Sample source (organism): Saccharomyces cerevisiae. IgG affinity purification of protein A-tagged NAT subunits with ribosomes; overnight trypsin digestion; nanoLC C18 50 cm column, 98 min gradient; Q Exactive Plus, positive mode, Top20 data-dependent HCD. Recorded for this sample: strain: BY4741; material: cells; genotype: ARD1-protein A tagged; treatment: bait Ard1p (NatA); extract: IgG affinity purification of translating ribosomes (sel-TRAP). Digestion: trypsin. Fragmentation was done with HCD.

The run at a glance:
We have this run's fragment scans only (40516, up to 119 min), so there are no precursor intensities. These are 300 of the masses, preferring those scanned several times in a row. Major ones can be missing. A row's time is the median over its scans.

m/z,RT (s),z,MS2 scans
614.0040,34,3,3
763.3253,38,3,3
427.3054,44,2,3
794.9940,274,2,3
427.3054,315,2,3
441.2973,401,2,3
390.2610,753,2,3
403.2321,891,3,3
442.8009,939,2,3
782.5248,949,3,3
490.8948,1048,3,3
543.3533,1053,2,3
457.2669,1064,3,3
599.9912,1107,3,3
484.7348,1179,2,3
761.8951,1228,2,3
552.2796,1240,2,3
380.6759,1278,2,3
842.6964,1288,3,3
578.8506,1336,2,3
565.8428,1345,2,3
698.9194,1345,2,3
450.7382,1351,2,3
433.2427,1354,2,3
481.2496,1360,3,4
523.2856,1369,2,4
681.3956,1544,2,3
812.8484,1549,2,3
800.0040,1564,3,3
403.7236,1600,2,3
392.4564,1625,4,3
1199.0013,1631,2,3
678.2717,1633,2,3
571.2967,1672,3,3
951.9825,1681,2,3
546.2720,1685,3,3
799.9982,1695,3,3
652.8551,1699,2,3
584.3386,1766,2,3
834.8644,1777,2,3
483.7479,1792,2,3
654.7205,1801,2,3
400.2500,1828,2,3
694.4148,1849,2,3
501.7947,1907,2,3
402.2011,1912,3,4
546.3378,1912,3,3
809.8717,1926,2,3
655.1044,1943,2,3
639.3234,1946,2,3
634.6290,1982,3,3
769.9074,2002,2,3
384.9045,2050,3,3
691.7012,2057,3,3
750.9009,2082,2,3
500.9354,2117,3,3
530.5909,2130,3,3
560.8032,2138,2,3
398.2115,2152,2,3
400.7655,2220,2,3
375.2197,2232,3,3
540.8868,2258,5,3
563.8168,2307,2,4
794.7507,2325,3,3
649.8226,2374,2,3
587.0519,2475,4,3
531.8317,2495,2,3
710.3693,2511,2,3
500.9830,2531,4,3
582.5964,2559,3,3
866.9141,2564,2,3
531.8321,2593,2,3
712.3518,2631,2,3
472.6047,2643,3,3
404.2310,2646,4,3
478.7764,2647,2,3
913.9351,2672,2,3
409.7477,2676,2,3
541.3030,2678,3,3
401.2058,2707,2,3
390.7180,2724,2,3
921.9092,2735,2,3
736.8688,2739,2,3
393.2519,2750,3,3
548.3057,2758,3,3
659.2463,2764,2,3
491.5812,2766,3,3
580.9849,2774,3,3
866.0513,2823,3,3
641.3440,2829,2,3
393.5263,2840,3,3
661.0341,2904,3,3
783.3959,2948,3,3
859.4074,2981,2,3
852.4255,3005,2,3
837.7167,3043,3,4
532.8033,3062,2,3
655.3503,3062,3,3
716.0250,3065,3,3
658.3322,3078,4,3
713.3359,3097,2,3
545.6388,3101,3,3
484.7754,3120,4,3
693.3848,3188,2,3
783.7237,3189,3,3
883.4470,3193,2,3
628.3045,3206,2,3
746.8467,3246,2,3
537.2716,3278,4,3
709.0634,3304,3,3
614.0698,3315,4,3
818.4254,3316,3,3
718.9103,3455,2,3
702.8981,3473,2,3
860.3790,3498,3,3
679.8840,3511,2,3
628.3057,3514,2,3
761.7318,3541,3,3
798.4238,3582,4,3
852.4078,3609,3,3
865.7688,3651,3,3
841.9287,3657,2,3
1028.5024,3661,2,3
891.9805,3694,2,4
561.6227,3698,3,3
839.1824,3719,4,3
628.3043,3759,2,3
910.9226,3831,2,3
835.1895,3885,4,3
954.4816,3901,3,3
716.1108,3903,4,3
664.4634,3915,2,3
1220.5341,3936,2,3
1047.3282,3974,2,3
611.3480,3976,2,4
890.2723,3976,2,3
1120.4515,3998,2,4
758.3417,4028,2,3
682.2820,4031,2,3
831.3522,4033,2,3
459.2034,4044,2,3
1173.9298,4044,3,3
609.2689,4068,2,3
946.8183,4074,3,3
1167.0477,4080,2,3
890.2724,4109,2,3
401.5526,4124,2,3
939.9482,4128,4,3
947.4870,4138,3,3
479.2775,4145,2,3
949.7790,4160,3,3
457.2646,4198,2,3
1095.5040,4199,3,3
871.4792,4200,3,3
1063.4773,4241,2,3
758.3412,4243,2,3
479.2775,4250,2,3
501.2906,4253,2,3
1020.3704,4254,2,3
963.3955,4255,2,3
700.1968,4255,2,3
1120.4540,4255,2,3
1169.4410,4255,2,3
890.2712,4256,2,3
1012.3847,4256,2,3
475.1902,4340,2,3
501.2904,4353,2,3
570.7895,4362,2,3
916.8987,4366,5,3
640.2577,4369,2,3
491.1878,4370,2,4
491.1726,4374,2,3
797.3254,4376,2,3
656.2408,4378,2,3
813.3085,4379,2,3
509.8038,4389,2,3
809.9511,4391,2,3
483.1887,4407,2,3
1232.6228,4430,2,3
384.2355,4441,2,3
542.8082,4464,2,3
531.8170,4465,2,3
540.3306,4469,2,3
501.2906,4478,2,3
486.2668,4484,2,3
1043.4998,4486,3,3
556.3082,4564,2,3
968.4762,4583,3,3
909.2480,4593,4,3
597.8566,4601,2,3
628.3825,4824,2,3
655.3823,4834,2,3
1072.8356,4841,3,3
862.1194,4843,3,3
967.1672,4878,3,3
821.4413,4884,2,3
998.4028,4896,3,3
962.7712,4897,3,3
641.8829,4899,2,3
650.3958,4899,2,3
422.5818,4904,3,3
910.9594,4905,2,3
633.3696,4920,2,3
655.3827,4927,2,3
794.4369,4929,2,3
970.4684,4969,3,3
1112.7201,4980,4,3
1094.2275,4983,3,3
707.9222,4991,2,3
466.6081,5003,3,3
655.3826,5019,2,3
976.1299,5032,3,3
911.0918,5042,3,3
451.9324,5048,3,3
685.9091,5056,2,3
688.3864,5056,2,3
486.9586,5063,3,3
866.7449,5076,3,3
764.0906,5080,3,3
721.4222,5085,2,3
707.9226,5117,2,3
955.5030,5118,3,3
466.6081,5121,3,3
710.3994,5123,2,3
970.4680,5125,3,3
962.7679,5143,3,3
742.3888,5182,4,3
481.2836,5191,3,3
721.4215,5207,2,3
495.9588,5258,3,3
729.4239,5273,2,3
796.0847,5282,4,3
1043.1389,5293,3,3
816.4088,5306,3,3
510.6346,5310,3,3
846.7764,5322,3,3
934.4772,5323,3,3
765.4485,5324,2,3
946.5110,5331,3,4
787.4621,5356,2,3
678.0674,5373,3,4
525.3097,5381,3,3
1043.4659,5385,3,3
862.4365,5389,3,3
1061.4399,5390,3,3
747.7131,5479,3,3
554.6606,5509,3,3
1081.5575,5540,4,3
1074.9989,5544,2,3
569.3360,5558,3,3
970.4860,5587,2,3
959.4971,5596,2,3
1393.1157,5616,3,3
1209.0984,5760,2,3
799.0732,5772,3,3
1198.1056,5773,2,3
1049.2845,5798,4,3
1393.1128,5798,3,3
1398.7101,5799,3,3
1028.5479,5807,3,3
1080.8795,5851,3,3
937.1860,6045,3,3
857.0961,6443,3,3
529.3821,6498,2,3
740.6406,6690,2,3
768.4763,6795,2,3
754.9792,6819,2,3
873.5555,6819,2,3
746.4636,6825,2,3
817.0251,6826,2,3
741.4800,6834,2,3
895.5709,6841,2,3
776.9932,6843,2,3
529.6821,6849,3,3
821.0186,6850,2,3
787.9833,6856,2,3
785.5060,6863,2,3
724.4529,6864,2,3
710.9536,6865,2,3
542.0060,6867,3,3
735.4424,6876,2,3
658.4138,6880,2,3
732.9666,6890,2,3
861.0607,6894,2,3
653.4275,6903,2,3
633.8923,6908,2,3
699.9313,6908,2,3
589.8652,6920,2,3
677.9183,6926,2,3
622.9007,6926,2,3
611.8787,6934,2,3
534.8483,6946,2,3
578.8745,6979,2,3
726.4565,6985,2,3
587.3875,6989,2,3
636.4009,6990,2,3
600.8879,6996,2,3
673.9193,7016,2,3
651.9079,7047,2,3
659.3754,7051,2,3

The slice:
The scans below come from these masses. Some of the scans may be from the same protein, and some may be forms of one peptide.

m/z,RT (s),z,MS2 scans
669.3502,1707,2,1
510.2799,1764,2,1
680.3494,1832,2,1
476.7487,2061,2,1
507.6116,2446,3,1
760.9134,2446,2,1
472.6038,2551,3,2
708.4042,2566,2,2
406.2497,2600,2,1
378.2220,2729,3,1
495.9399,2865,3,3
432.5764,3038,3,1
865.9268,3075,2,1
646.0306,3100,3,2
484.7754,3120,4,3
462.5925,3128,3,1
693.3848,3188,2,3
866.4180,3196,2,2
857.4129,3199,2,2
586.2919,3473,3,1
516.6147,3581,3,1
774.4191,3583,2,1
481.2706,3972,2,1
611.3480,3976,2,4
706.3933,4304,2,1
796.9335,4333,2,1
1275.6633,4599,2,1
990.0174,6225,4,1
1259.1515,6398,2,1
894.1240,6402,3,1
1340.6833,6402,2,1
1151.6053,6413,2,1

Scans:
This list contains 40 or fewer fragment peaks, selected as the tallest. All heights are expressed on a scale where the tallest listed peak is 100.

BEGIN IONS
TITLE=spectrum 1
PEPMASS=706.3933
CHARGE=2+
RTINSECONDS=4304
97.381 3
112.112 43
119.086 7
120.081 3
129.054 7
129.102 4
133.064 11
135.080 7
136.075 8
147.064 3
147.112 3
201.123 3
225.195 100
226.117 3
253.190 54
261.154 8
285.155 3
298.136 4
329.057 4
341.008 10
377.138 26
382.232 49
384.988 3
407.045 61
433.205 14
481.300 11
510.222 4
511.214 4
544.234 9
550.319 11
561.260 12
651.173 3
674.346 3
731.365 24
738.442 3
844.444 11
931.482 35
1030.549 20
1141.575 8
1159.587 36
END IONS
Identified fragments:
112.112: a1+
129.102: y1-H2O+
147.112: y1+
201.123: internal SL
225.195: a2+
253.190: b2+
261.154: y2+
382.232: b3+
433.205: y4+
481.300: b4+
544.234: y5-NH3+
550.319: b5-H2O+
561.260: y5+
674.346: y6+
731.365: y7+
738.442: b7+
844.444: y8+
931.482: y9+
1030.549: y10+
1141.575: y11-H2O+
1159.587: y11+
Putative peptide: [+26.0157]-LLEVSLGIQGDNK (0.80)
Protein: N-terminal acetyltransferase A complex subunit NAT1 (NAT1, P12945), if the peptide is right

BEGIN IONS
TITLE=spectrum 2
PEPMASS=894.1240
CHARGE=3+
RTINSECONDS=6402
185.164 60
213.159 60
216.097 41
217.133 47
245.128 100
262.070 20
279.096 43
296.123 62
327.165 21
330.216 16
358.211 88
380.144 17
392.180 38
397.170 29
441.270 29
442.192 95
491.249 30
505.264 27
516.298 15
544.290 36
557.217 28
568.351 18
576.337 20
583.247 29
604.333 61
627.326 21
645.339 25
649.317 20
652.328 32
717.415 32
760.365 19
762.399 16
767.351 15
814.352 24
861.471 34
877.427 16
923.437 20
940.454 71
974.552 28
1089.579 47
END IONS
Identified fragments:
185.164: a2+
213.159: b2+
216.097: internal TN
217.133: internal PF-CO
245.128: internal PF
279.096: y2-NH3+
296.123: y2+
327.165: internal PTQ
358.211: internal IPF
380.144: y3-NH3+
392.180: internal LDY
397.170: y3+
441.270: b4+
442.192: internal DPTQ
491.249: internal VLDY
505.264: internal LDYL
544.290: internal PFIW
568.351: internal PIPFI
576.337: a5+
583.247: y4+
604.333: b5+
645.339: internal PFIWT
652.328: internal PTQDPI
717.415: b6+
861.471: b8+
940.454: y7+
974.552: b9+
1089.579: b10+
Putative peptide: IVLDYLSGLDPTQDPIPFIWTNY (0.99)
Protein: N-terminal acetyltransferase A complex subunit NAT1 (NAT1, P12945)

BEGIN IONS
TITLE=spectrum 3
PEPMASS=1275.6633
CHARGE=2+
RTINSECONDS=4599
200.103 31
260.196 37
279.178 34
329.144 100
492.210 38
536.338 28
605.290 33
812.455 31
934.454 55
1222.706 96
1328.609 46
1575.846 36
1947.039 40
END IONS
Identified fragments:
200.103: b2+
260.196: y2+
329.144: b3+
492.210: b4+
536.338: y4+
605.290: b5+
812.455: y6+
934.454: b17++
1222.706: y10+
1328.609: b12+
1575.846: y13+
Putative peptide: AQEYIDAALDHTPTLVEFYILK (0.90)
Protein: N-terminal acetyltransferase A complex subunit NAT1 (NAT1, P12945)

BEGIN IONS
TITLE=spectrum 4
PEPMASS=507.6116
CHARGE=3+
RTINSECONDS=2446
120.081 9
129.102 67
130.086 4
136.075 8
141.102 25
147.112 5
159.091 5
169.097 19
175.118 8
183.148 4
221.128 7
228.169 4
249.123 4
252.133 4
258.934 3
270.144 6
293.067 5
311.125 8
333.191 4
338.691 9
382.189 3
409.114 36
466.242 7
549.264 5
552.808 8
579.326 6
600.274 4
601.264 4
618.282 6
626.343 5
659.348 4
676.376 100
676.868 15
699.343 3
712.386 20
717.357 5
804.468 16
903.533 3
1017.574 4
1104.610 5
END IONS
Identified fragments:
120.081: Imm-F
136.075: Imm-Y
141.102: a2+
169.097: b2+
175.118: y1+
221.128: internal TF-CO
228.169: internal VK
249.123: internal TF
252.133: b3-H2O+
270.144: b3+
338.691: y5++
466.242: y3+
552.808: y9++
579.326: y4+
600.274: b6-H2O+
601.264: b6-NH3+
618.282: b6+
626.343: y10++
659.348: y5-NH3+
676.376: y5+
676.868: y11++
699.343: b7-H2O+
712.386: y12++
717.357: b7+
804.468: y6+
903.533: y7+
1017.574: y8+
1104.610: y9+
Putative peptide: PATFSNVKPLYQR (0.99)
Protein: N-terminal acetyltransferase A complex subunit NAT1 (NAT1, P12945)

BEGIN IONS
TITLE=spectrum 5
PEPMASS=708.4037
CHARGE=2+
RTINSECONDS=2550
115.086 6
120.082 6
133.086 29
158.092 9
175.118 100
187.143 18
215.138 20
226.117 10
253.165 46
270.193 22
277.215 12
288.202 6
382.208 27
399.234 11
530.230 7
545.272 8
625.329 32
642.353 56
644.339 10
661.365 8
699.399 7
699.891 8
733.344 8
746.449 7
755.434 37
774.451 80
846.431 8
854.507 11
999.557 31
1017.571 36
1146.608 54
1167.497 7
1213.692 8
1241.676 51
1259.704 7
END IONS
Identified fragments:
158.092: y1-NH3+
175.118: y1+
226.117: internal PQ
253.165: b2-NH3+
270.193: b2+
382.208: b3-NH3+
399.234: b3+
545.272: b4-NH3+
625.329: y5-NH3+
642.353: y5+
644.339: b5-NH3+
661.365: b5+
699.399: p-H2O++
699.891: p-NH3++
746.449: a6+
755.434: y6+
774.451: b6+
854.507: y7+
999.557: b8+
1017.571: y8+
1146.608: y9+
1213.692: a10+
1241.676: b10+
Putative peptide: LREYVLPQLER (0.99)
Protein: N-terminal acetyltransferase A complex subunit NAT1 (NAT1, P12945)

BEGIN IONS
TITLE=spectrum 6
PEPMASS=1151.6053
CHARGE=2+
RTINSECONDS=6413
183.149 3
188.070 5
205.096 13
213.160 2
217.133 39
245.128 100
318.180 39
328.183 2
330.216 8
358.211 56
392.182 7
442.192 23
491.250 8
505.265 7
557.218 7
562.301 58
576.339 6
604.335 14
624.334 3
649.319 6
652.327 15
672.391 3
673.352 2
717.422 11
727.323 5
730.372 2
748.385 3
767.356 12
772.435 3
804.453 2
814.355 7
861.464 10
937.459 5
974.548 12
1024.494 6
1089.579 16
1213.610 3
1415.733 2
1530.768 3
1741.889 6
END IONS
Against scan 2, this peptide measures about 378.15 Da lighter. Recurring here: scan 2's b2+, b5+, b6+, b8+, b9+ and b10+. Shifted by that mass: that scan's y4+ to 205.096 (y1+ here), y7+ to 562.301 (y4+ here).
Identified fragments:
205.096: y1+
213.160: b2+
318.180: y2+
328.183: internal VLD
358.211: internal IPF
392.182: internal LDY
442.192: internal DPTQ
491.250: internal VLDY
505.265: internal LDYL
562.301: y4+
576.339: a5+
604.335: b5+
652.327: internal PTQDPI
717.422: b6+
772.435: y6+
804.453: b7+
861.464: b8+
974.548: b9+
1089.579: b10+
1213.610: y10+
1415.733: b13+
1530.768: b14+
Putative peptide: IVLDYLSGLDPTQDPIPFIW (0.99)
Protein: N-terminal acetyltransferase A complex subunit NAT1 (NAT1, P12945)

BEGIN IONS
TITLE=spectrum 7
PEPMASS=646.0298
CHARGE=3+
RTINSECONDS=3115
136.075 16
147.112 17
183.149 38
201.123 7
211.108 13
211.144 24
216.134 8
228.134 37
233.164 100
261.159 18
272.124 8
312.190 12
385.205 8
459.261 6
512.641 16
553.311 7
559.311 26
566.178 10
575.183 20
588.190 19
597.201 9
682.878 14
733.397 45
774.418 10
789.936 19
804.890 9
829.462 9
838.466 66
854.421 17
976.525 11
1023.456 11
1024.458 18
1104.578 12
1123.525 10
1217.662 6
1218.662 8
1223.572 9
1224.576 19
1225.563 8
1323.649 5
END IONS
Identified fragments:
147.112: y1+
183.149: internal IP-CO
201.123: internal LS
211.144: internal IP
216.134: internal SK
233.164: a2+
261.159: b2+
312.190: internal PLT
459.261: internal PLTF
559.311: y14+++
682.878: y11++
733.397: y6+
789.936: y13++
829.462: y14-H2O++
838.466: y14++
976.525: y8+
1104.578: y9+
1217.662: y10+
1218.662: y10+ iso1
Putative peptide: FIPLTFLQDKEELSKK (0.99)
Protein: N-terminal acetyltransferase A complex subunit NAT1 (NAT1, P12945)

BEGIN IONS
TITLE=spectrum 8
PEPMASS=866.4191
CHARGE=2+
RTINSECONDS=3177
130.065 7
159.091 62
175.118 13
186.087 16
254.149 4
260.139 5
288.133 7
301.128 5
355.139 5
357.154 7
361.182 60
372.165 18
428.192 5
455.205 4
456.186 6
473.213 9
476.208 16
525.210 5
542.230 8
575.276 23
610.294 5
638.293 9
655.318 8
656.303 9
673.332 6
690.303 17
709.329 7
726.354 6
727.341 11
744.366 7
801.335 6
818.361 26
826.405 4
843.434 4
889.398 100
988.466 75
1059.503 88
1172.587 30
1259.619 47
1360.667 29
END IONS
Identified fragments:
159.091: Imm-W
175.118: y1+
186.087: b2+
260.139: internal WT-CO
288.133: internal WT
301.128: internal NW
355.139: b3-NH3+
361.182: y3+
372.165: b3+
455.205: b4-H2O+
456.186: b4-NH3+
473.213: b4+
476.208: y4+
542.230: b5-H2O+
575.276: y5+
655.318: b6-H2O+
656.303: b6-NH3+
673.332: b6+
690.303: y6+
726.354: b7-H2O+
727.341: b7-NH3+
744.366: b7+
801.335: y7-NH3+
818.361: y7+
826.405: b8-NH3+
843.434: b8+
889.398: y8+
988.466: y9+
1059.503: y10+
1172.587: y11+
1259.619: y12+
1360.667: y13+
Putative peptide: ANWTSLAVAQDVN[+0.9840]GER (0.99)
Protein: N-terminal acetyltransferase A complex subunit NAT1 (NAT1, P12945)

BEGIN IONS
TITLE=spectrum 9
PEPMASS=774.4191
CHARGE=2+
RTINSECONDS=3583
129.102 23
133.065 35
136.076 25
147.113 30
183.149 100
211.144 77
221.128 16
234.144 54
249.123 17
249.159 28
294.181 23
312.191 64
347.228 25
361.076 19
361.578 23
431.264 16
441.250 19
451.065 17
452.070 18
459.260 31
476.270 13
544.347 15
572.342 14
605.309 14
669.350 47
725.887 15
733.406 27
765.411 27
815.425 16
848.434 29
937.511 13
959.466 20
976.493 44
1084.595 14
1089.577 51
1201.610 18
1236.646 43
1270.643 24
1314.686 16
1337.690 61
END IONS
Identified fragments:
129.102: y1-H2O+
147.113: y1+
183.149: a2+
211.144: b2+
221.128: internal TF-CO
234.144: y2+
249.123: internal TF
294.181: b3-H2O+
312.191: b3+
347.228: y3+
431.264: a4+
441.250: b4-H2O+
459.260: b4+
476.270: y4+
544.347: a5+
572.342: b5+
605.309: y5+
669.350: y11++
725.887: y12++
733.406: y6+
765.411: p-H2O++
815.425: b7+
848.434: y7+
959.466: y8-NH3+
976.493: y8+
1089.577: y9+
1201.610: b10+
1236.646: y10+
1314.686: b11+
1337.690: y11+
Putative peptide: PLTFLQDKEELSK (0.99)
Protein: N-terminal acetyltransferase A complex subunit NAT1 (NAT1, P12945)

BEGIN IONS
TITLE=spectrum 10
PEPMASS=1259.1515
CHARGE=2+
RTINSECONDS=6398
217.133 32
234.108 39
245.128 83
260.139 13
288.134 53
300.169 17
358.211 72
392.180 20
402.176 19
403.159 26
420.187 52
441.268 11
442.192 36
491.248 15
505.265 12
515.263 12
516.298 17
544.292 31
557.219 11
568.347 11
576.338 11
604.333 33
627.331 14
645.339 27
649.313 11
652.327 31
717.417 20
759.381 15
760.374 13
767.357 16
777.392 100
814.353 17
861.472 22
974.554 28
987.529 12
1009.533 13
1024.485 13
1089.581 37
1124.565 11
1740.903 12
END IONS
Against scan 2, this peptide measures about 163.06 Da lighter. Shared peaks include scan 2's b4+, b5+, b6+, b8+, b9+ and b10+. Moved by the same mass: that scan's y3+ to 234.108 (y2+ here), y4+ to 420.187 (y3+ here), y7+ to 777.392 (y6+ here).
Identified fragments:
217.133: internal PF-CO
234.108: y2+
245.128: internal PF
260.139: internal WT-CO
288.134: internal WT
300.169: internal IW
358.211: internal IPF
392.180: internal LDY
402.176: y3-H2O+
403.159: y3-NH3+
420.187: y3+
441.268: b4+
442.192: internal DPTQ
491.248: internal VLDY
505.265: internal LDYL
515.263: y4-H2O+
544.292: internal PFIW
568.347: internal PIPFI
576.338: a5+
604.333: b5+
645.339: internal PFIWT
652.327: internal PTQDPI
717.417: b6+
759.381: y6-H2O+
777.392: y6+
861.472: b8+
974.554: b9+
987.529: y8+
1089.581: b10+
1740.903: b16+
Putative peptide: IVLDYLSGLDPTQDPIPFIWTN (0.90)
Protein: N-terminal acetyltransferase A complex subunit NAT1 (NAT1, P12945)

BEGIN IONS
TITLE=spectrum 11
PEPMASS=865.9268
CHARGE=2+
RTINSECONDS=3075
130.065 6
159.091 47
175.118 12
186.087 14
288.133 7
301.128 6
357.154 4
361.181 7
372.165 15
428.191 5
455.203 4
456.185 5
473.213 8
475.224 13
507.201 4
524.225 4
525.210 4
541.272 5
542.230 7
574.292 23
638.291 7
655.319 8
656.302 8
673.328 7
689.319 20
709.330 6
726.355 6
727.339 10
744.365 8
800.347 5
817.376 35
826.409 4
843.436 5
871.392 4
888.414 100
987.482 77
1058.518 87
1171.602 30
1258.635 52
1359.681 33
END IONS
Against scan 8, the neutral mass is about 0.98 Da lighter. The peaks in common include that scan's b2+, b3+, b4+, b6+, b7+, b8+, y1+ and y3+. Moved by the same mass: that scan's y4+ to 475.224, y5+ to 574.292, y6+ to 689.319, y7+ to 817.376, y8+ to 888.414.
Identified fragments:
159.091: Imm-W
175.118: y1+
186.087: b2+
288.133: internal WT
301.128: internal NW
361.181: y3+
372.165: b3+
455.203: b4-H2O+
456.185: b4-NH3+
473.213: b4+
475.224: y4+
542.230: b5-H2O+
574.292: y5+
655.319: b6-H2O+
656.302: b6-NH3+
673.328: b6+
689.319: y6+
726.355: b7-H2O+
727.339: b7-NH3+
744.365: b7+
800.347: y7-NH3+
817.376: y7+
826.409: b8-NH3+
843.436: b8+
871.392: y8-NH3+
888.414: y8+
987.482: y9+
1058.518: y10+
1171.602: y11+
1258.635: y12+
1359.681: y13+
Putative peptide: ANWTSLAVAQDVNGER (0.99)
Protein: N-terminal acetyltransferase A complex subunit NAT1 (NAT1, P12945)

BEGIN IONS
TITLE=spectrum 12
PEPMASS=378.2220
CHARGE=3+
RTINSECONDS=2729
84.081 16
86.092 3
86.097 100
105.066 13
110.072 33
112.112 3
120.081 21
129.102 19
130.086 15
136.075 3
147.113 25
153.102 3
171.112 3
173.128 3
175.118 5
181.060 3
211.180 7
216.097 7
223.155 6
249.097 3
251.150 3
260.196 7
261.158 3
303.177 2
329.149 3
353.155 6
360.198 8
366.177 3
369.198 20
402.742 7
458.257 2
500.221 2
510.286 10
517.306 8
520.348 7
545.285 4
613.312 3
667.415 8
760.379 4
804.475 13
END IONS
Identified fragments:
84.081: Imm-K-NH3
86.097: Imm-L/I
110.072: Imm-H
120.081: Imm-F
129.102: y1-H2O+
130.086: y1-NH3+
147.113: y1+
173.128: a2+
216.097: internal SQ
260.196: y2+
261.158: internal FL
353.155: internal SQH
402.742: y6++
458.257: y7-NH3++
500.221: internal SQHF
510.286: y8++
520.348: y4+
545.285: internal HFLF
613.312: b5+
667.415: y5+
804.475: y6+
Putative peptide: LSQHFLFLK (0.99)
Protein: N-terminal acetyltransferase A complex subunit NAT1 (NAT1, P12945)

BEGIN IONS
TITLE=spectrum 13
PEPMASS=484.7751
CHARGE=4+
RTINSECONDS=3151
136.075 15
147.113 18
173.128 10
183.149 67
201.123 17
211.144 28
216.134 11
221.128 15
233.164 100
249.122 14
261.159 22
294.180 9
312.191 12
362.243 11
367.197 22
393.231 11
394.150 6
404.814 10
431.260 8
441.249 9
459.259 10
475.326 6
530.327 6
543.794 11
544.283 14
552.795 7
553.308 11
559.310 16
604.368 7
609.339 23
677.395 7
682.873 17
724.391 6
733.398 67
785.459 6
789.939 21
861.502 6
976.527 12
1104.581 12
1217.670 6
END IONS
The same neutral mass as scan 7, in a different charge state. Recurring here: that scan's y1+, y6+, y8+, y9+, y10+, y11++, y13++ and y14+++.
Identified fragments:
147.113: y1+
173.128: internal LS-CO
183.149: internal IP-CO
201.123: internal LS
211.144: internal IP
216.134: internal SK
221.128: internal TF-CO
233.164: a2+
249.122: internal TF
261.159: b2+
294.180: internal PLT-H2O
312.191: internal PLT
362.243: y3+
431.260: y7++
459.259: internal PLTF
475.326: y4+
543.794: y9-H2O++
544.283: y9-NH3++
552.795: y9++
559.310: y14+++
604.368: y5+
609.339: y10++
682.873: y11++
724.391: y12-H2O++
733.398: y6+
789.939: y13++
861.502: y7+
976.527: y8+
1104.581: y9+
1217.670: y10+
Putative peptide: FIPLTFLQDKEELSKK (0.98)
Protein: N-terminal acetyltransferase A complex subunit NAT1 (NAT1, P12945)

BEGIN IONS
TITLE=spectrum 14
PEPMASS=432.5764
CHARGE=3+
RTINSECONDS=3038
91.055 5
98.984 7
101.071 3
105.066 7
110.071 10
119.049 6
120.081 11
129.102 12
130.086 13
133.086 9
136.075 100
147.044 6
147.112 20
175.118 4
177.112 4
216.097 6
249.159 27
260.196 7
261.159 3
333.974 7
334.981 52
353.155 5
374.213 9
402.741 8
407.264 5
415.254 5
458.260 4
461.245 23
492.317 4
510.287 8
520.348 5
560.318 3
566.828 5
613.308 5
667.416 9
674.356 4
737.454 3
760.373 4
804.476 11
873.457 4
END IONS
Relative to scan 12, this peptide measures about 163.06 Da heavier. Recurring here: that scan's y1+, y2+, y4+, y5+, y6+, y6++ and y8++.
Identified fragments:
101.071: Imm-Q
110.071: Imm-H
120.081: Imm-F
129.102: y1-H2O+
130.086: y1-NH3+
136.075: Imm-Y
147.112: y1+
216.097: internal SQ
249.159: a2+
260.196: y2+
261.159: internal FL
353.155: internal SQH
402.741: y6++
407.264: y3+
458.260: y7-NH3++
510.287: y8++
520.348: y4+
566.828: y9++
667.416: y5+
804.476: y6+
Putative peptide: YLSQHFLFLK (0.99)
Protein: N-terminal acetyltransferase A complex subunit NAT1 (NAT1, P12945)

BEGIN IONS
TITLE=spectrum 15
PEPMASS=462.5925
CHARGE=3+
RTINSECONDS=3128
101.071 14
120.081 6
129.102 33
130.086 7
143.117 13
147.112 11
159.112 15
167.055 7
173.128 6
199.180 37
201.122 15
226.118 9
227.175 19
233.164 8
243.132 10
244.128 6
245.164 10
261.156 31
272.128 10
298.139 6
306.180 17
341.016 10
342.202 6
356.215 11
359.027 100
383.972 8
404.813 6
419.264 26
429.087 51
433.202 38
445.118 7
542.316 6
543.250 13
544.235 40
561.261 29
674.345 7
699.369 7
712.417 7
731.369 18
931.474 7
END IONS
Identified fragments:
101.071: Imm-Q
129.102: y1-H2O+
130.086: y1-NH3+
147.112: y1+
173.128: internal SL-CO
199.180: a2+
201.122: internal SL
227.175: b2+
243.132: internal LE
244.128: y2-NH3+
261.156: y2+
272.128: y5-H2O++
342.202: internal LEV
356.215: b3+
433.202: y4+
542.316: b5+
543.250: y5-H2O+
544.235: y5-NH3+
561.261: y5+
674.345: y6+
712.417: b7+
731.369: y7+
931.474: y9+
Putative peptide: LLEVSLGIQGDNK (0.99)
Protein: N-terminal acetyltransferase A complex subunit NAT1 (NAT1, P12945)

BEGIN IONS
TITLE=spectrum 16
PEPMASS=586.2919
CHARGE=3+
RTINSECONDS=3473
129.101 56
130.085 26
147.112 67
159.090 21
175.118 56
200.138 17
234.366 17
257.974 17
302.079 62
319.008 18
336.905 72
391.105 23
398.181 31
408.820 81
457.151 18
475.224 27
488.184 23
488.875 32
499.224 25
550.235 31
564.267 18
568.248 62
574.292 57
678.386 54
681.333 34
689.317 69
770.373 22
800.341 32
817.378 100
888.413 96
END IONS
Compared with scan 11, this peptide measures about 26.01 Da heavier. Shared peaks include scan 11's y1+, y4+, y5+, y6+, y7+ and y8+. Shifted by that mass: that scan's b3+ to 398.181, b4+ to 499.224, b7+ to 770.373.
Identified fragments:
159.090: Imm-W
175.118: y1+
398.181: b3+
475.224: y4+
499.224: b4+
568.248: b5-H2O+
574.292: y5+
681.333: b6-H2O+
689.317: y6+
770.373: b7+
800.341: y7-NH3+
817.378: y7+
888.413: y8+
Putative peptide: [+26.0157]-ANWTSLAVAQDVNGER (0.85)
Protein: N-terminal acetyltransferase A complex subunit NAT1 (NAT1, P12945)

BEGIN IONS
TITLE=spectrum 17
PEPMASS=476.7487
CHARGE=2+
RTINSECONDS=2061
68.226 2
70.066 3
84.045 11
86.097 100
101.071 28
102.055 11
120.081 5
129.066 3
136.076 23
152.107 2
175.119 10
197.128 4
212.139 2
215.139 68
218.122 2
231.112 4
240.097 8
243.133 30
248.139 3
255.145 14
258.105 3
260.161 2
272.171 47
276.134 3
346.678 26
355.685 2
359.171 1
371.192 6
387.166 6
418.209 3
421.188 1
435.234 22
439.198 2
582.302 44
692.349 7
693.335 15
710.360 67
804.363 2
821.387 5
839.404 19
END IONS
Identified fragments:
70.066: Imm-P
84.045: Imm-E-H2O
86.097: Imm-L/I
101.071: Imm-Q
102.055: Imm-E
120.081: Imm-F
136.076: Imm-Y
175.119: y1+
215.139: a2+
243.133: b2+
248.139: internal QF-CO
255.145: y2-NH3+
272.171: y2+
276.134: internal QF
355.685: y5++
371.192: b3+
418.209: y3-NH3+
435.234: y3+
439.198: internal QFY
582.302: y4+
693.335: y5-NH3+
710.360: y5+
821.387: y6-H2O+
839.404: y6+
Putative peptide: LEQFYPR (0.99)
Protein: N-terminal acetyltransferase A complex subunit NAT1 (NAT1, P12945)

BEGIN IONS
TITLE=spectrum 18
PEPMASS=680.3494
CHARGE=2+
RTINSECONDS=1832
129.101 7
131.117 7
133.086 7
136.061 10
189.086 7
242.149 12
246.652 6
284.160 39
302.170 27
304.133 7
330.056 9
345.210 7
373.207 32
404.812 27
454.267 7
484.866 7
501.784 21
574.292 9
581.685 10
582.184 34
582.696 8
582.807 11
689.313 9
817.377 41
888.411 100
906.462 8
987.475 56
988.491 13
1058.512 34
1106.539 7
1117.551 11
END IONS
Against scan 11, the neutral mass is about 371.15 Da lighter. Shared peaks include that scan's y5+, y6+, y7+, y8+, y9+ and y10+. Moved by the same mass: scan 11's b6+ to 302.170 (b3+ here), b7+ to 373.207 (b4+ here).
Identified fragments:
189.086: b2+
242.149: internal AVA
284.160: b3-H2O+
302.170: b3+
345.210: a4+
373.207: b4+
454.267: b5-H2O+
574.292: y5+
689.313: y6+
817.377: y7+
888.411: y8+
987.475: y9+
1058.512: y10+
Putative peptide: TSLAVAQDVNGER (0.99)
Protein: N-terminal acetyltransferase A complex subunit NAT1 (NAT1, P12945)

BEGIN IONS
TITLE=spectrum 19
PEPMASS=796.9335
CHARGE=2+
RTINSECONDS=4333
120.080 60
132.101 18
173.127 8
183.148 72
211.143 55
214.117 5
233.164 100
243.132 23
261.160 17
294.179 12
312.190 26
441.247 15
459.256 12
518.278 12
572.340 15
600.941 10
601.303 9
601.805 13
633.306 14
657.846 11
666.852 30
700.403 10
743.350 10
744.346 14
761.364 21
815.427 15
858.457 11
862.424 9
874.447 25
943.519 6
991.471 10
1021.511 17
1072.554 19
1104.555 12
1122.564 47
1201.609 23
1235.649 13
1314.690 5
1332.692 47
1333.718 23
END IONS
Against scan 7, the neutral mass is about 343.22 Da lighter. Shared peaks include that scan's b2+. Shifted by that mass: scan 7's y8+ to 633.306 (y5+ here), y9+ to 761.364 (y6+ here), y10+ to 874.447 (y7+ here).
Identified fragments:
120.080: Imm-F
132.101: y1+
183.148: internal IP-CO
211.143: internal IP
233.164: a2+
243.132: y2-H2O+
261.160: b2+
294.179: internal PLT-H2O
312.190: internal PLT
459.256: internal PLTF
518.278: y4+
572.340: b5+
633.306: y5+
657.846: b11-H2O++
666.852: b11++
700.403: internal PLTFLQ
743.350: y6-H2O+
744.346: y6-NH3+
761.364: y6+
874.447: y7+
943.519: b8-NH3+
1021.511: y8+
1104.555: y9-H2O+
1122.564: y9+
1235.649: y10+
1314.690: b11-H2O+
1332.692: y11+
Putative peptide: FIPLTFLQDKEEL (0.99)
Protein: N-terminal acetyltransferase A complex subunit NAT1 (NAT1, P12945)

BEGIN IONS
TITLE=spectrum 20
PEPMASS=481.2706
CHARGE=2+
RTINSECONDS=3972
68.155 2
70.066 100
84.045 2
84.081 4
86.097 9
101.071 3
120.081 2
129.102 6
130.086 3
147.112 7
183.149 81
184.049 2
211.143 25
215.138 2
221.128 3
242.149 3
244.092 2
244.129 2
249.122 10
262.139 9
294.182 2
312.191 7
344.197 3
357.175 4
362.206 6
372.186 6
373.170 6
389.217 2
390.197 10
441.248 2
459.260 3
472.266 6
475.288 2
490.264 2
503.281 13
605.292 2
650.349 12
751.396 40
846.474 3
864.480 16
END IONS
Against scan 9, the neutral mass is about 586.30 Da lighter. The peaks in common include that scan's b2+, b3+, b4+ and y1+. Moved by the same mass: that scan's y7+ to 262.139 (y2+ here), y8+ to 390.197 (y3+ here), y9+ to 503.281 (y4+ here), y10+ to 650.349 (y5+ here), y11+ to 751.396 (y6+ here).
Identified fragments:
70.066: Imm-P
84.045: Imm-Q-NH3
84.081: Imm-K-NH3
86.097: Imm-L/I
101.071: Imm-Q
120.081: Imm-F
129.102: y1-H2O+
130.086: y1-NH3+
147.112: y1+
183.149: a2+
211.143: b2+
215.138: internal LT
221.128: internal TF-CO
242.149: internal LQ
244.092: internal QD
244.129: y2-H2O+
249.122: internal TF
262.139: y2+
294.182: b3-H2O+
312.191: b3+
344.197: internal LTF-H2O
357.175: internal LQD
362.206: internal LTF
372.186: y3-H2O+
373.170: y3-NH3+
389.217: internal FLQ
390.197: y3+
441.248: b4-H2O+
459.260: b4+
472.266: p-H2O++
475.288: internal LTFL
490.264: internal TFLQ
503.281: y4+
650.349: y5+
751.396: y6+
846.474: y7-H2O+
864.480: y7+
Putative peptide: PLTFLQDK (0.99)
Protein: N-terminal acetyltransferase A complex subunit NAT1 (NAT1, P12945)

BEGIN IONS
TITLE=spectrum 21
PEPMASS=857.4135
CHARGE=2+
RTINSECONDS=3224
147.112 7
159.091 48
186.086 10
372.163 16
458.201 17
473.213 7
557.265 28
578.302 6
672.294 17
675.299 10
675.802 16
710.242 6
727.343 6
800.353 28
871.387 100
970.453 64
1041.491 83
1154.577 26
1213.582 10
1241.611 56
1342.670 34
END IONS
Relative to scan 11, this peptide measures about 17.03 Da lighter. The peaks in common include that scan's b2+, b3+ and b4+. Moved by the same mass: scan 11's y4+ to 458.201, y5+ to 557.265, y6+ to 672.294, y7+ to 800.353, y8+ to 871.387.
Identified fragments:
159.091: Imm-W
186.086: b2+
372.163: b3+
458.201: y4+
473.213: b4+
557.265: y5+
672.294: y6+
727.343: b7-NH3+
800.353: y7+
871.387: y8+
970.453: y9+
1041.491: y10+
1154.577: y11+
1241.611: y12+
1342.670: y13+
Putative peptide: ANWTSLAVAQDVN[-17.0265]GER (0.70)
Protein: N-terminal acetyltransferase A complex subunit NAT1 (NAT1, P12945), if the peptide is right

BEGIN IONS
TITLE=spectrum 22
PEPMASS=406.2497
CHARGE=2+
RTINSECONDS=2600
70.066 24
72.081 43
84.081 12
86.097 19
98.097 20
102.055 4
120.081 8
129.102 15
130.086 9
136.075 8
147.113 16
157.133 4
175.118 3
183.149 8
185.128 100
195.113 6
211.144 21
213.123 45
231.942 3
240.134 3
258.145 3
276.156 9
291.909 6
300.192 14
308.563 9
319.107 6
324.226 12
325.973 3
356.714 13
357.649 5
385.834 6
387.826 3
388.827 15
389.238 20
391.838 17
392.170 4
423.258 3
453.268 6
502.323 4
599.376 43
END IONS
Identified fragments:
70.066: Imm-P
72.081: Imm-V
84.081: Imm-K-NH3
86.097: Imm-L/I
98.097: a1+
102.055: Imm-E
129.102: y1-H2O+
130.086: y1-NH3+
147.113: y1+
183.149: internal PL-CO
185.128: a2+
195.113: b2-H2O+
211.144: internal PL
213.123: b2+
258.145: y2-H2O+
276.156: y2+
300.192: y5++
324.226: internal PLL
389.238: y3+
423.258: b4+
453.268: internal PLLE
502.323: y4+
599.376: y5+
Putative peptide: [+26.0157]-VSPLLEK (0.75)
Protein: N-terminal acetyltransferase A complex subunit NAT1 (NAT1, P12945), if the peptide is right

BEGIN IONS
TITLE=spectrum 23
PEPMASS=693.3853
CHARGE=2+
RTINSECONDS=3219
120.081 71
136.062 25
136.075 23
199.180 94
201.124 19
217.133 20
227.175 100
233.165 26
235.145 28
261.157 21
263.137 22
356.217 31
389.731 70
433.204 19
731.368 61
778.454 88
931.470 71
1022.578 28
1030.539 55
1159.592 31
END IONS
The same neutral mass as scan 15, in a different charge state, but 2 min later. Recurring here: scan 15's b2+, b3+, y2+, y4+, y7+ and y9+.
Identified fragments:
199.180: a2+
201.124: internal SL
227.175: b2+
261.157: y2+
356.217: b3+
433.204: y4+
731.368: y7+
931.470: y9+
1030.539: y10+
1159.592: y11+
Putative peptide: LLEVSLGIQGDNK (0.99)
Protein: N-terminal acetyltransferase A complex subunit NAT1 (NAT1, P12945)

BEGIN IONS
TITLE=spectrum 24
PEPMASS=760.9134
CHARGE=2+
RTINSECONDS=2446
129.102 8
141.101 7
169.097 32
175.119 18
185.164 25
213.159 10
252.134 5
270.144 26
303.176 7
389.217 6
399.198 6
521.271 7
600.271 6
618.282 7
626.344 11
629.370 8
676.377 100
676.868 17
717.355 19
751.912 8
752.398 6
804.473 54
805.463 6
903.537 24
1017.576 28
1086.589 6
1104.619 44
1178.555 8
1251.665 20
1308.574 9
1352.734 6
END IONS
Same neutral mass as scan 4, in a different charge state and at about the same time. Recurring here: that scan's y1+, y5+, y6+, y7+, y8+, y9+, y10++ and y11++.
Identified fragments:
141.101: a2+
169.097: b2+
175.119: y1+
252.134: b3-H2O+
270.144: b3+
303.176: y2+
399.198: b4-H2O+
600.271: b6-H2O+
618.282: b6+
626.344: y10++
676.377: y5+
676.868: y11++
717.355: b7+
751.912: p-H2O++
752.398: p-NH3++
804.473: y6+
903.537: y7+
1017.576: y8+
1104.619: y9+
1352.734: y11+
Putative peptide: PATFSNVKPLYQR (0.99)
Protein: N-terminal acetyltransferase A complex subunit NAT1 (NAT1, P12945)

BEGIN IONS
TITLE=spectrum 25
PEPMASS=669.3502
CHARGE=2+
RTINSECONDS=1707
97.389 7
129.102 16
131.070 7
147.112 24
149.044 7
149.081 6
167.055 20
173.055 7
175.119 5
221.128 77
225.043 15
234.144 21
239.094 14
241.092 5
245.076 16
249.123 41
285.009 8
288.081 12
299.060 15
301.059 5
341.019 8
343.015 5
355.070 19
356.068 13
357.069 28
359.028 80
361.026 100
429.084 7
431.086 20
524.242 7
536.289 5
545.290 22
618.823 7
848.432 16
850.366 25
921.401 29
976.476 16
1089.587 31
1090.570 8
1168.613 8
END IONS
Against scan 9, this peptide measures about 210.14 Da lighter. Shared peaks include scan 9's y1+, y2+ and y7+. Moved by the same mass: scan 9's b4+ to 249.123 (b2+ here).
Identified fragments:
129.102: y1-H2O+
147.112: y1+
221.128: a2+
234.144: y2+
249.123: b2+
536.289: y9-H2O++
545.290: y9++
618.823: y10++
848.432: y7+
Putative peptide: TFLQDKEELSK (0.99)
Protein: N-terminal acetyltransferase A complex subunit NAT1 (NAT1, P12945)

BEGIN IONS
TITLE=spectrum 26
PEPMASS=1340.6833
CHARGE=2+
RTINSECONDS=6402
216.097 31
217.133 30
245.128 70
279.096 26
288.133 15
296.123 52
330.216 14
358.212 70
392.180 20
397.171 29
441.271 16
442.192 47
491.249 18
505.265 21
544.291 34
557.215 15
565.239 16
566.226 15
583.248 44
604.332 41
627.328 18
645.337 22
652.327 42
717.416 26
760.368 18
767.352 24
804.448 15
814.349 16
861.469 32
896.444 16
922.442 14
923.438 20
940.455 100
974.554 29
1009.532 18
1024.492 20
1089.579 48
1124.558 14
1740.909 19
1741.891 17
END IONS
Same neutral mass as scan 2, at another charge and at about the same time. Shared peaks include that scan's b6+, b8+, b9+, b10+, y2+, y3+, y4+ and y7+.
Identified fragments:
216.097: internal TN
217.133: internal PF-CO
245.128: internal PF
279.096: y2-NH3+
288.133: internal WT
296.123: y2+
358.212: internal IPF
392.180: internal LDY
397.171: y3+
441.271: b4+
442.192: internal DPTQ
491.249: internal VLDY
505.265: internal LDYL
544.291: internal PFIW
565.239: y4-H2O+
566.226: y4-NH3+
583.248: y4+
604.332: b5+
645.337: internal PFIWT
652.327: internal PTQDPI
717.416: b6+
804.448: b7+
861.469: b8+
922.442: y7-H2O+
940.455: y7+
974.554: b9+
1089.579: b10+
1740.909: b16+
Putative peptide: IVLDYLSGLDPTQDPIPFIWTNY (0.99)
Protein: N-terminal acetyltransferase A complex subunit NAT1 (NAT1, P12945)

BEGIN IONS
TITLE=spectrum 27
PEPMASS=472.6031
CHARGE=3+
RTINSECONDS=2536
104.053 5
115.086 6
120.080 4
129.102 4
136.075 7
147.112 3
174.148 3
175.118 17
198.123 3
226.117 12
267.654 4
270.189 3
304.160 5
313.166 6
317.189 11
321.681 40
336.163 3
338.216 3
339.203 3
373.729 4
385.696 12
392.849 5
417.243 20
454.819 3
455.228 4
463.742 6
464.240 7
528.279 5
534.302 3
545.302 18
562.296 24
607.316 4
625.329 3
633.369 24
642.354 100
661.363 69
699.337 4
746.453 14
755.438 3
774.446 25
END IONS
Same neutral mass as scan 5, at another charge and at about the same time. Shared peaks include that scan's b2+, b5+, b6+, y1+, y5+ and y6+.
Identified fragments:
136.075: Imm-Y
175.118: y1+
198.123: internal PQ-CO
226.117: internal PQ
270.189: b2+
304.160: y2+
313.166: y5-NH3++
321.681: y5++
339.203: internal LPQ
417.243: y3+
528.279: y4-NH3+
534.302: a4+
545.302: y4+
562.296: b4+
625.329: y5-NH3+
633.369: a5+
642.354: y5+
661.363: b5+
746.453: a6+
755.438: y6+
774.446: b6+
Putative peptide: LREYVLPQLER (0.99)
Protein: N-terminal acetyltransferase A complex subunit NAT1 (NAT1, P12945)

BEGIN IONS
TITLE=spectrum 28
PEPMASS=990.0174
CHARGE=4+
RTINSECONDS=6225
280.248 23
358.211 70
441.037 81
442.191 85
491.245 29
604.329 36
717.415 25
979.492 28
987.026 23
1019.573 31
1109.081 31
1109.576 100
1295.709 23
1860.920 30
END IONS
Identified fragments:
358.211: internal IPF
442.191: internal DPTQ
604.329: b5+
717.415: b6+
987.026: y15++
1019.573: y8+
1109.081: y17++
1295.709: y10+
Putative peptide: IVLDYLSGLDPTQDPIPFIWTNYYLSQHFLFLK (0.60)
Protein: N-terminal acetyltransferase A complex subunit NAT1 (NAT1, P12945), if the peptide is right

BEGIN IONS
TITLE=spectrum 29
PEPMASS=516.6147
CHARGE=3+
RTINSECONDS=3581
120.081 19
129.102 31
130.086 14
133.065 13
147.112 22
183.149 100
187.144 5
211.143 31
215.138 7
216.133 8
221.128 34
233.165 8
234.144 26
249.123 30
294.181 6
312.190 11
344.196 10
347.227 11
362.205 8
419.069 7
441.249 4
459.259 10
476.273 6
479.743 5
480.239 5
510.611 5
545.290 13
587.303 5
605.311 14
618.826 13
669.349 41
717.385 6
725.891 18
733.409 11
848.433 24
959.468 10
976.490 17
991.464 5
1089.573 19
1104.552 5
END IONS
The same neutral mass as scan 9, at another charge and at about the same time. Recurring here: that scan's y4+, y5+, y6+, y7+, y8+, y9+, y11++ and y12++.
Identified fragments:
120.081: Imm-F
129.102: y1-H2O+
130.086: y1-NH3+
147.112: y1+
183.149: a2+
187.144: internal LT-CO
211.143: b2+
215.138: internal LT
216.133: y2-H2O+
221.128: internal TF-CO
234.144: y2+
249.123: internal TF
294.181: b3-H2O+
312.190: b3+
344.196: internal LTF-H2O
347.227: y3+
362.205: internal LTF
441.249: b4-H2O+
459.259: b4+
476.273: y4+
479.743: y8-H2O++
480.239: y8-NH3++
510.611: p-H2O+++
545.290: y9++
587.303: y5-H2O+
605.311: y5+
618.826: y10++
669.349: y11++
717.385: y12-NH3++
725.891: y12++
733.409: y6+
848.433: y7+
959.468: y8-NH3+
976.490: y8+
1089.573: y9+
Putative peptide: PLTFLQDKEELSK (0.99)
Protein: N-terminal acetyltransferase A complex subunit NAT1 (NAT1, P12945)

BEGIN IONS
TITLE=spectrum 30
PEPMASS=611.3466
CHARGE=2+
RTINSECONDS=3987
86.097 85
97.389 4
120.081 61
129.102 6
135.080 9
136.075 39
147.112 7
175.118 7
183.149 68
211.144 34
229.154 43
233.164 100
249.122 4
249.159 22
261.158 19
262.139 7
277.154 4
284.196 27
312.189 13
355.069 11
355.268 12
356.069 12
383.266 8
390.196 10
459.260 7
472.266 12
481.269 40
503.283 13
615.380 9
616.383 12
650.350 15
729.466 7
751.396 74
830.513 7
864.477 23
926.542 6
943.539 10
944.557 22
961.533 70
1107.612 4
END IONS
Against scan 20, the neutral mass is about 260.15 Da heavier. Recurring here: that scan's y1+, y2+, y3+, y4+, y5+, y6+ and y7+.
Identified fragments:
86.097: Imm-L/I
120.081: Imm-F
129.102: y1-H2O+
147.112: y1+
183.149: internal IP-CO
211.144: internal IP
233.164: a2+
249.122: internal TF
261.158: b2+
262.139: y2+
312.189: internal PLT
390.196: y3+
459.260: internal PLTF
472.266: y8-H2O++
481.269: y8++
503.283: y4+
650.350: y5+
751.396: y6+
864.477: y7+
961.533: y8+
Putative peptide: FIPLTFLQDK (0.99)
Protein: N-terminal acetyltransferase A complex subunit NAT1 (NAT1, P12945)

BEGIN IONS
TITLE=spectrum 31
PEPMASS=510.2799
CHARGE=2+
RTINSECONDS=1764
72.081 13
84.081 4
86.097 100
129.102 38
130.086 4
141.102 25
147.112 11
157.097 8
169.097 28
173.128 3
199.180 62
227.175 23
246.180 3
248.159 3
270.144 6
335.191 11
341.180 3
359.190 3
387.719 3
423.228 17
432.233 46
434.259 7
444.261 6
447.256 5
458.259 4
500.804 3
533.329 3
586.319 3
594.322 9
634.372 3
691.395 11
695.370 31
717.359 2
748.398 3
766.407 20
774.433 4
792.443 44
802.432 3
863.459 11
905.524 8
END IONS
Identified fragments:
72.081: Imm-V
84.081: Imm-K-NH3
129.102: a2+
130.086: y1-NH3+
147.112: y1+
157.097: b2+
246.180: y2+
270.144: internal PAT
423.228: y8-H2O++
432.233: y8++
447.256: y4+
594.322: y5+
695.370: y6+
748.398: y7-H2O+
766.407: y7+
863.459: y8+
Putative peptide: GVPATFSNVK (0.99)
Protein: N-terminal acetyltransferase A complex subunit NAT1 (NAT1, P12945)

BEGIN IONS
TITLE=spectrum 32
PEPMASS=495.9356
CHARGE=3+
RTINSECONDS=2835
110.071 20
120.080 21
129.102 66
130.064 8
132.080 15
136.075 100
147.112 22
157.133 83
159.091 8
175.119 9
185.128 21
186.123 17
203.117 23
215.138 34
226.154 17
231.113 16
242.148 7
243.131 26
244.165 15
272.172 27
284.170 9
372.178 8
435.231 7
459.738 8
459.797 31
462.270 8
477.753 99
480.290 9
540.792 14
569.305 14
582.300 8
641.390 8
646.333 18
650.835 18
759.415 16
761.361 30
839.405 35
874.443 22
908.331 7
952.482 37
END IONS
Identified fragments:
120.080: Imm-F
136.075: Imm-Y
157.133: a2+
175.119: y1+
185.128: b2+
186.123: internal GK
215.138: internal LE-CO
243.131: internal LE
272.172: y2+
435.231: y3+
462.270: internal LYGK
540.792: y8++
569.305: y9++
582.300: y4+
650.835: y10++
839.405: y6+
952.482: y7+
Putative peptide: ALYGKLEQFYPR isolated at M+1 (0.99)
Protein: N-terminal acetyltransferase A complex subunit NAT1 (NAT1, P12945)

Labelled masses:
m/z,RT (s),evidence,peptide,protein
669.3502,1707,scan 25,TFLQDKEELSK,NAT1
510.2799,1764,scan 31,GVPATFSNVK,NAT1
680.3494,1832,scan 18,TSLAVAQDVNGER,NAT1
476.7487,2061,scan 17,LEQFYPR,NAT1
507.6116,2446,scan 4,PATFSNVKPLYQR,NAT1
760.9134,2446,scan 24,PATFSNVKPLYQR,NAT1
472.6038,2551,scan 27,LREYVLPQLER,NAT1
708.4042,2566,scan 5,LREYVLPQLER,NAT1
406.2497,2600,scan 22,[+26.0157]-VSPLLEK (uncertain),"NAT1, if the peptide is right"
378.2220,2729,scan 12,LSQHFLFLK,NAT1
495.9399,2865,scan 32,ALYGKLEQFYPR isolated at M+1,NAT1
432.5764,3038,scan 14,YLSQHFLFLK,NAT1
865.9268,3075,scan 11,ANWTSLAVAQDVNGER,NAT1
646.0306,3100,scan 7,FIPLTFLQDKEELSKK,NAT1
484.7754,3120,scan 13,FIPLTFLQDKEELSKK,NAT1
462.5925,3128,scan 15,LLEVSLGIQGDNK,NAT1
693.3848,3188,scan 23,LLEVSLGIQGDNK,NAT1
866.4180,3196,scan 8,ANWTSLAVAQDVN[+0.9840]GER,NAT1
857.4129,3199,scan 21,ANWTSLAVAQDVN[-17.0265]GER (uncertain),"NAT1, if the peptide is right"
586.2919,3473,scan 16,[+26.0157]-ANWTSLAVAQDVNGER,NAT1
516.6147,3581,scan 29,PLTFLQDKEELSK,NAT1
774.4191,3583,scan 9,PLTFLQDKEELSK,NAT1
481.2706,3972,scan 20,PLTFLQDK,NAT1
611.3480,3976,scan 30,FIPLTFLQDK,NAT1
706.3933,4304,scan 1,[+26.0157]-LLEVSLGIQGDNK (uncertain),"NAT1, if the peptide is right"
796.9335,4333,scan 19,FIPLTFLQDKEEL,NAT1
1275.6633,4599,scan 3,AQEYIDAALDHTPTLVEFYILK,NAT1
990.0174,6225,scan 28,IVLDYLSGLDPTQDPIPFIWTNYYLSQHFLFLK (uncertain),"NAT1, if the peptide is right"
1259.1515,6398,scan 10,IVLDYLSGLDPTQDPIPFIWTN,NAT1
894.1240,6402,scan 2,IVLDYLSGLDPTQDPIPFIWTNY,NAT1
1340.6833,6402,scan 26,IVLDYLSGLDPTQDPIPFIWTNY,NAT1
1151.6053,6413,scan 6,IVLDYLSGLDPTQDPIPFIW,NAT1

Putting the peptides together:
- Scans 2, 3, 4, 5, 6, 7, 8, 9, 10, 11, 12, 13, 14, 15, 16, 17, 18, 19, 20, 23, 24, 25, 26, 27, 29, 30, 31 and 32: 20 peptides of N-terminal acetyltransferase A complex subunit NAT1 (NAT1, P12945). These scans cover residues 160-175, 280-292, 296-307, 313-354, 366-398 and 403-424 of its 854 residues. Scans 1, 21, 22 and 28 may belong here too.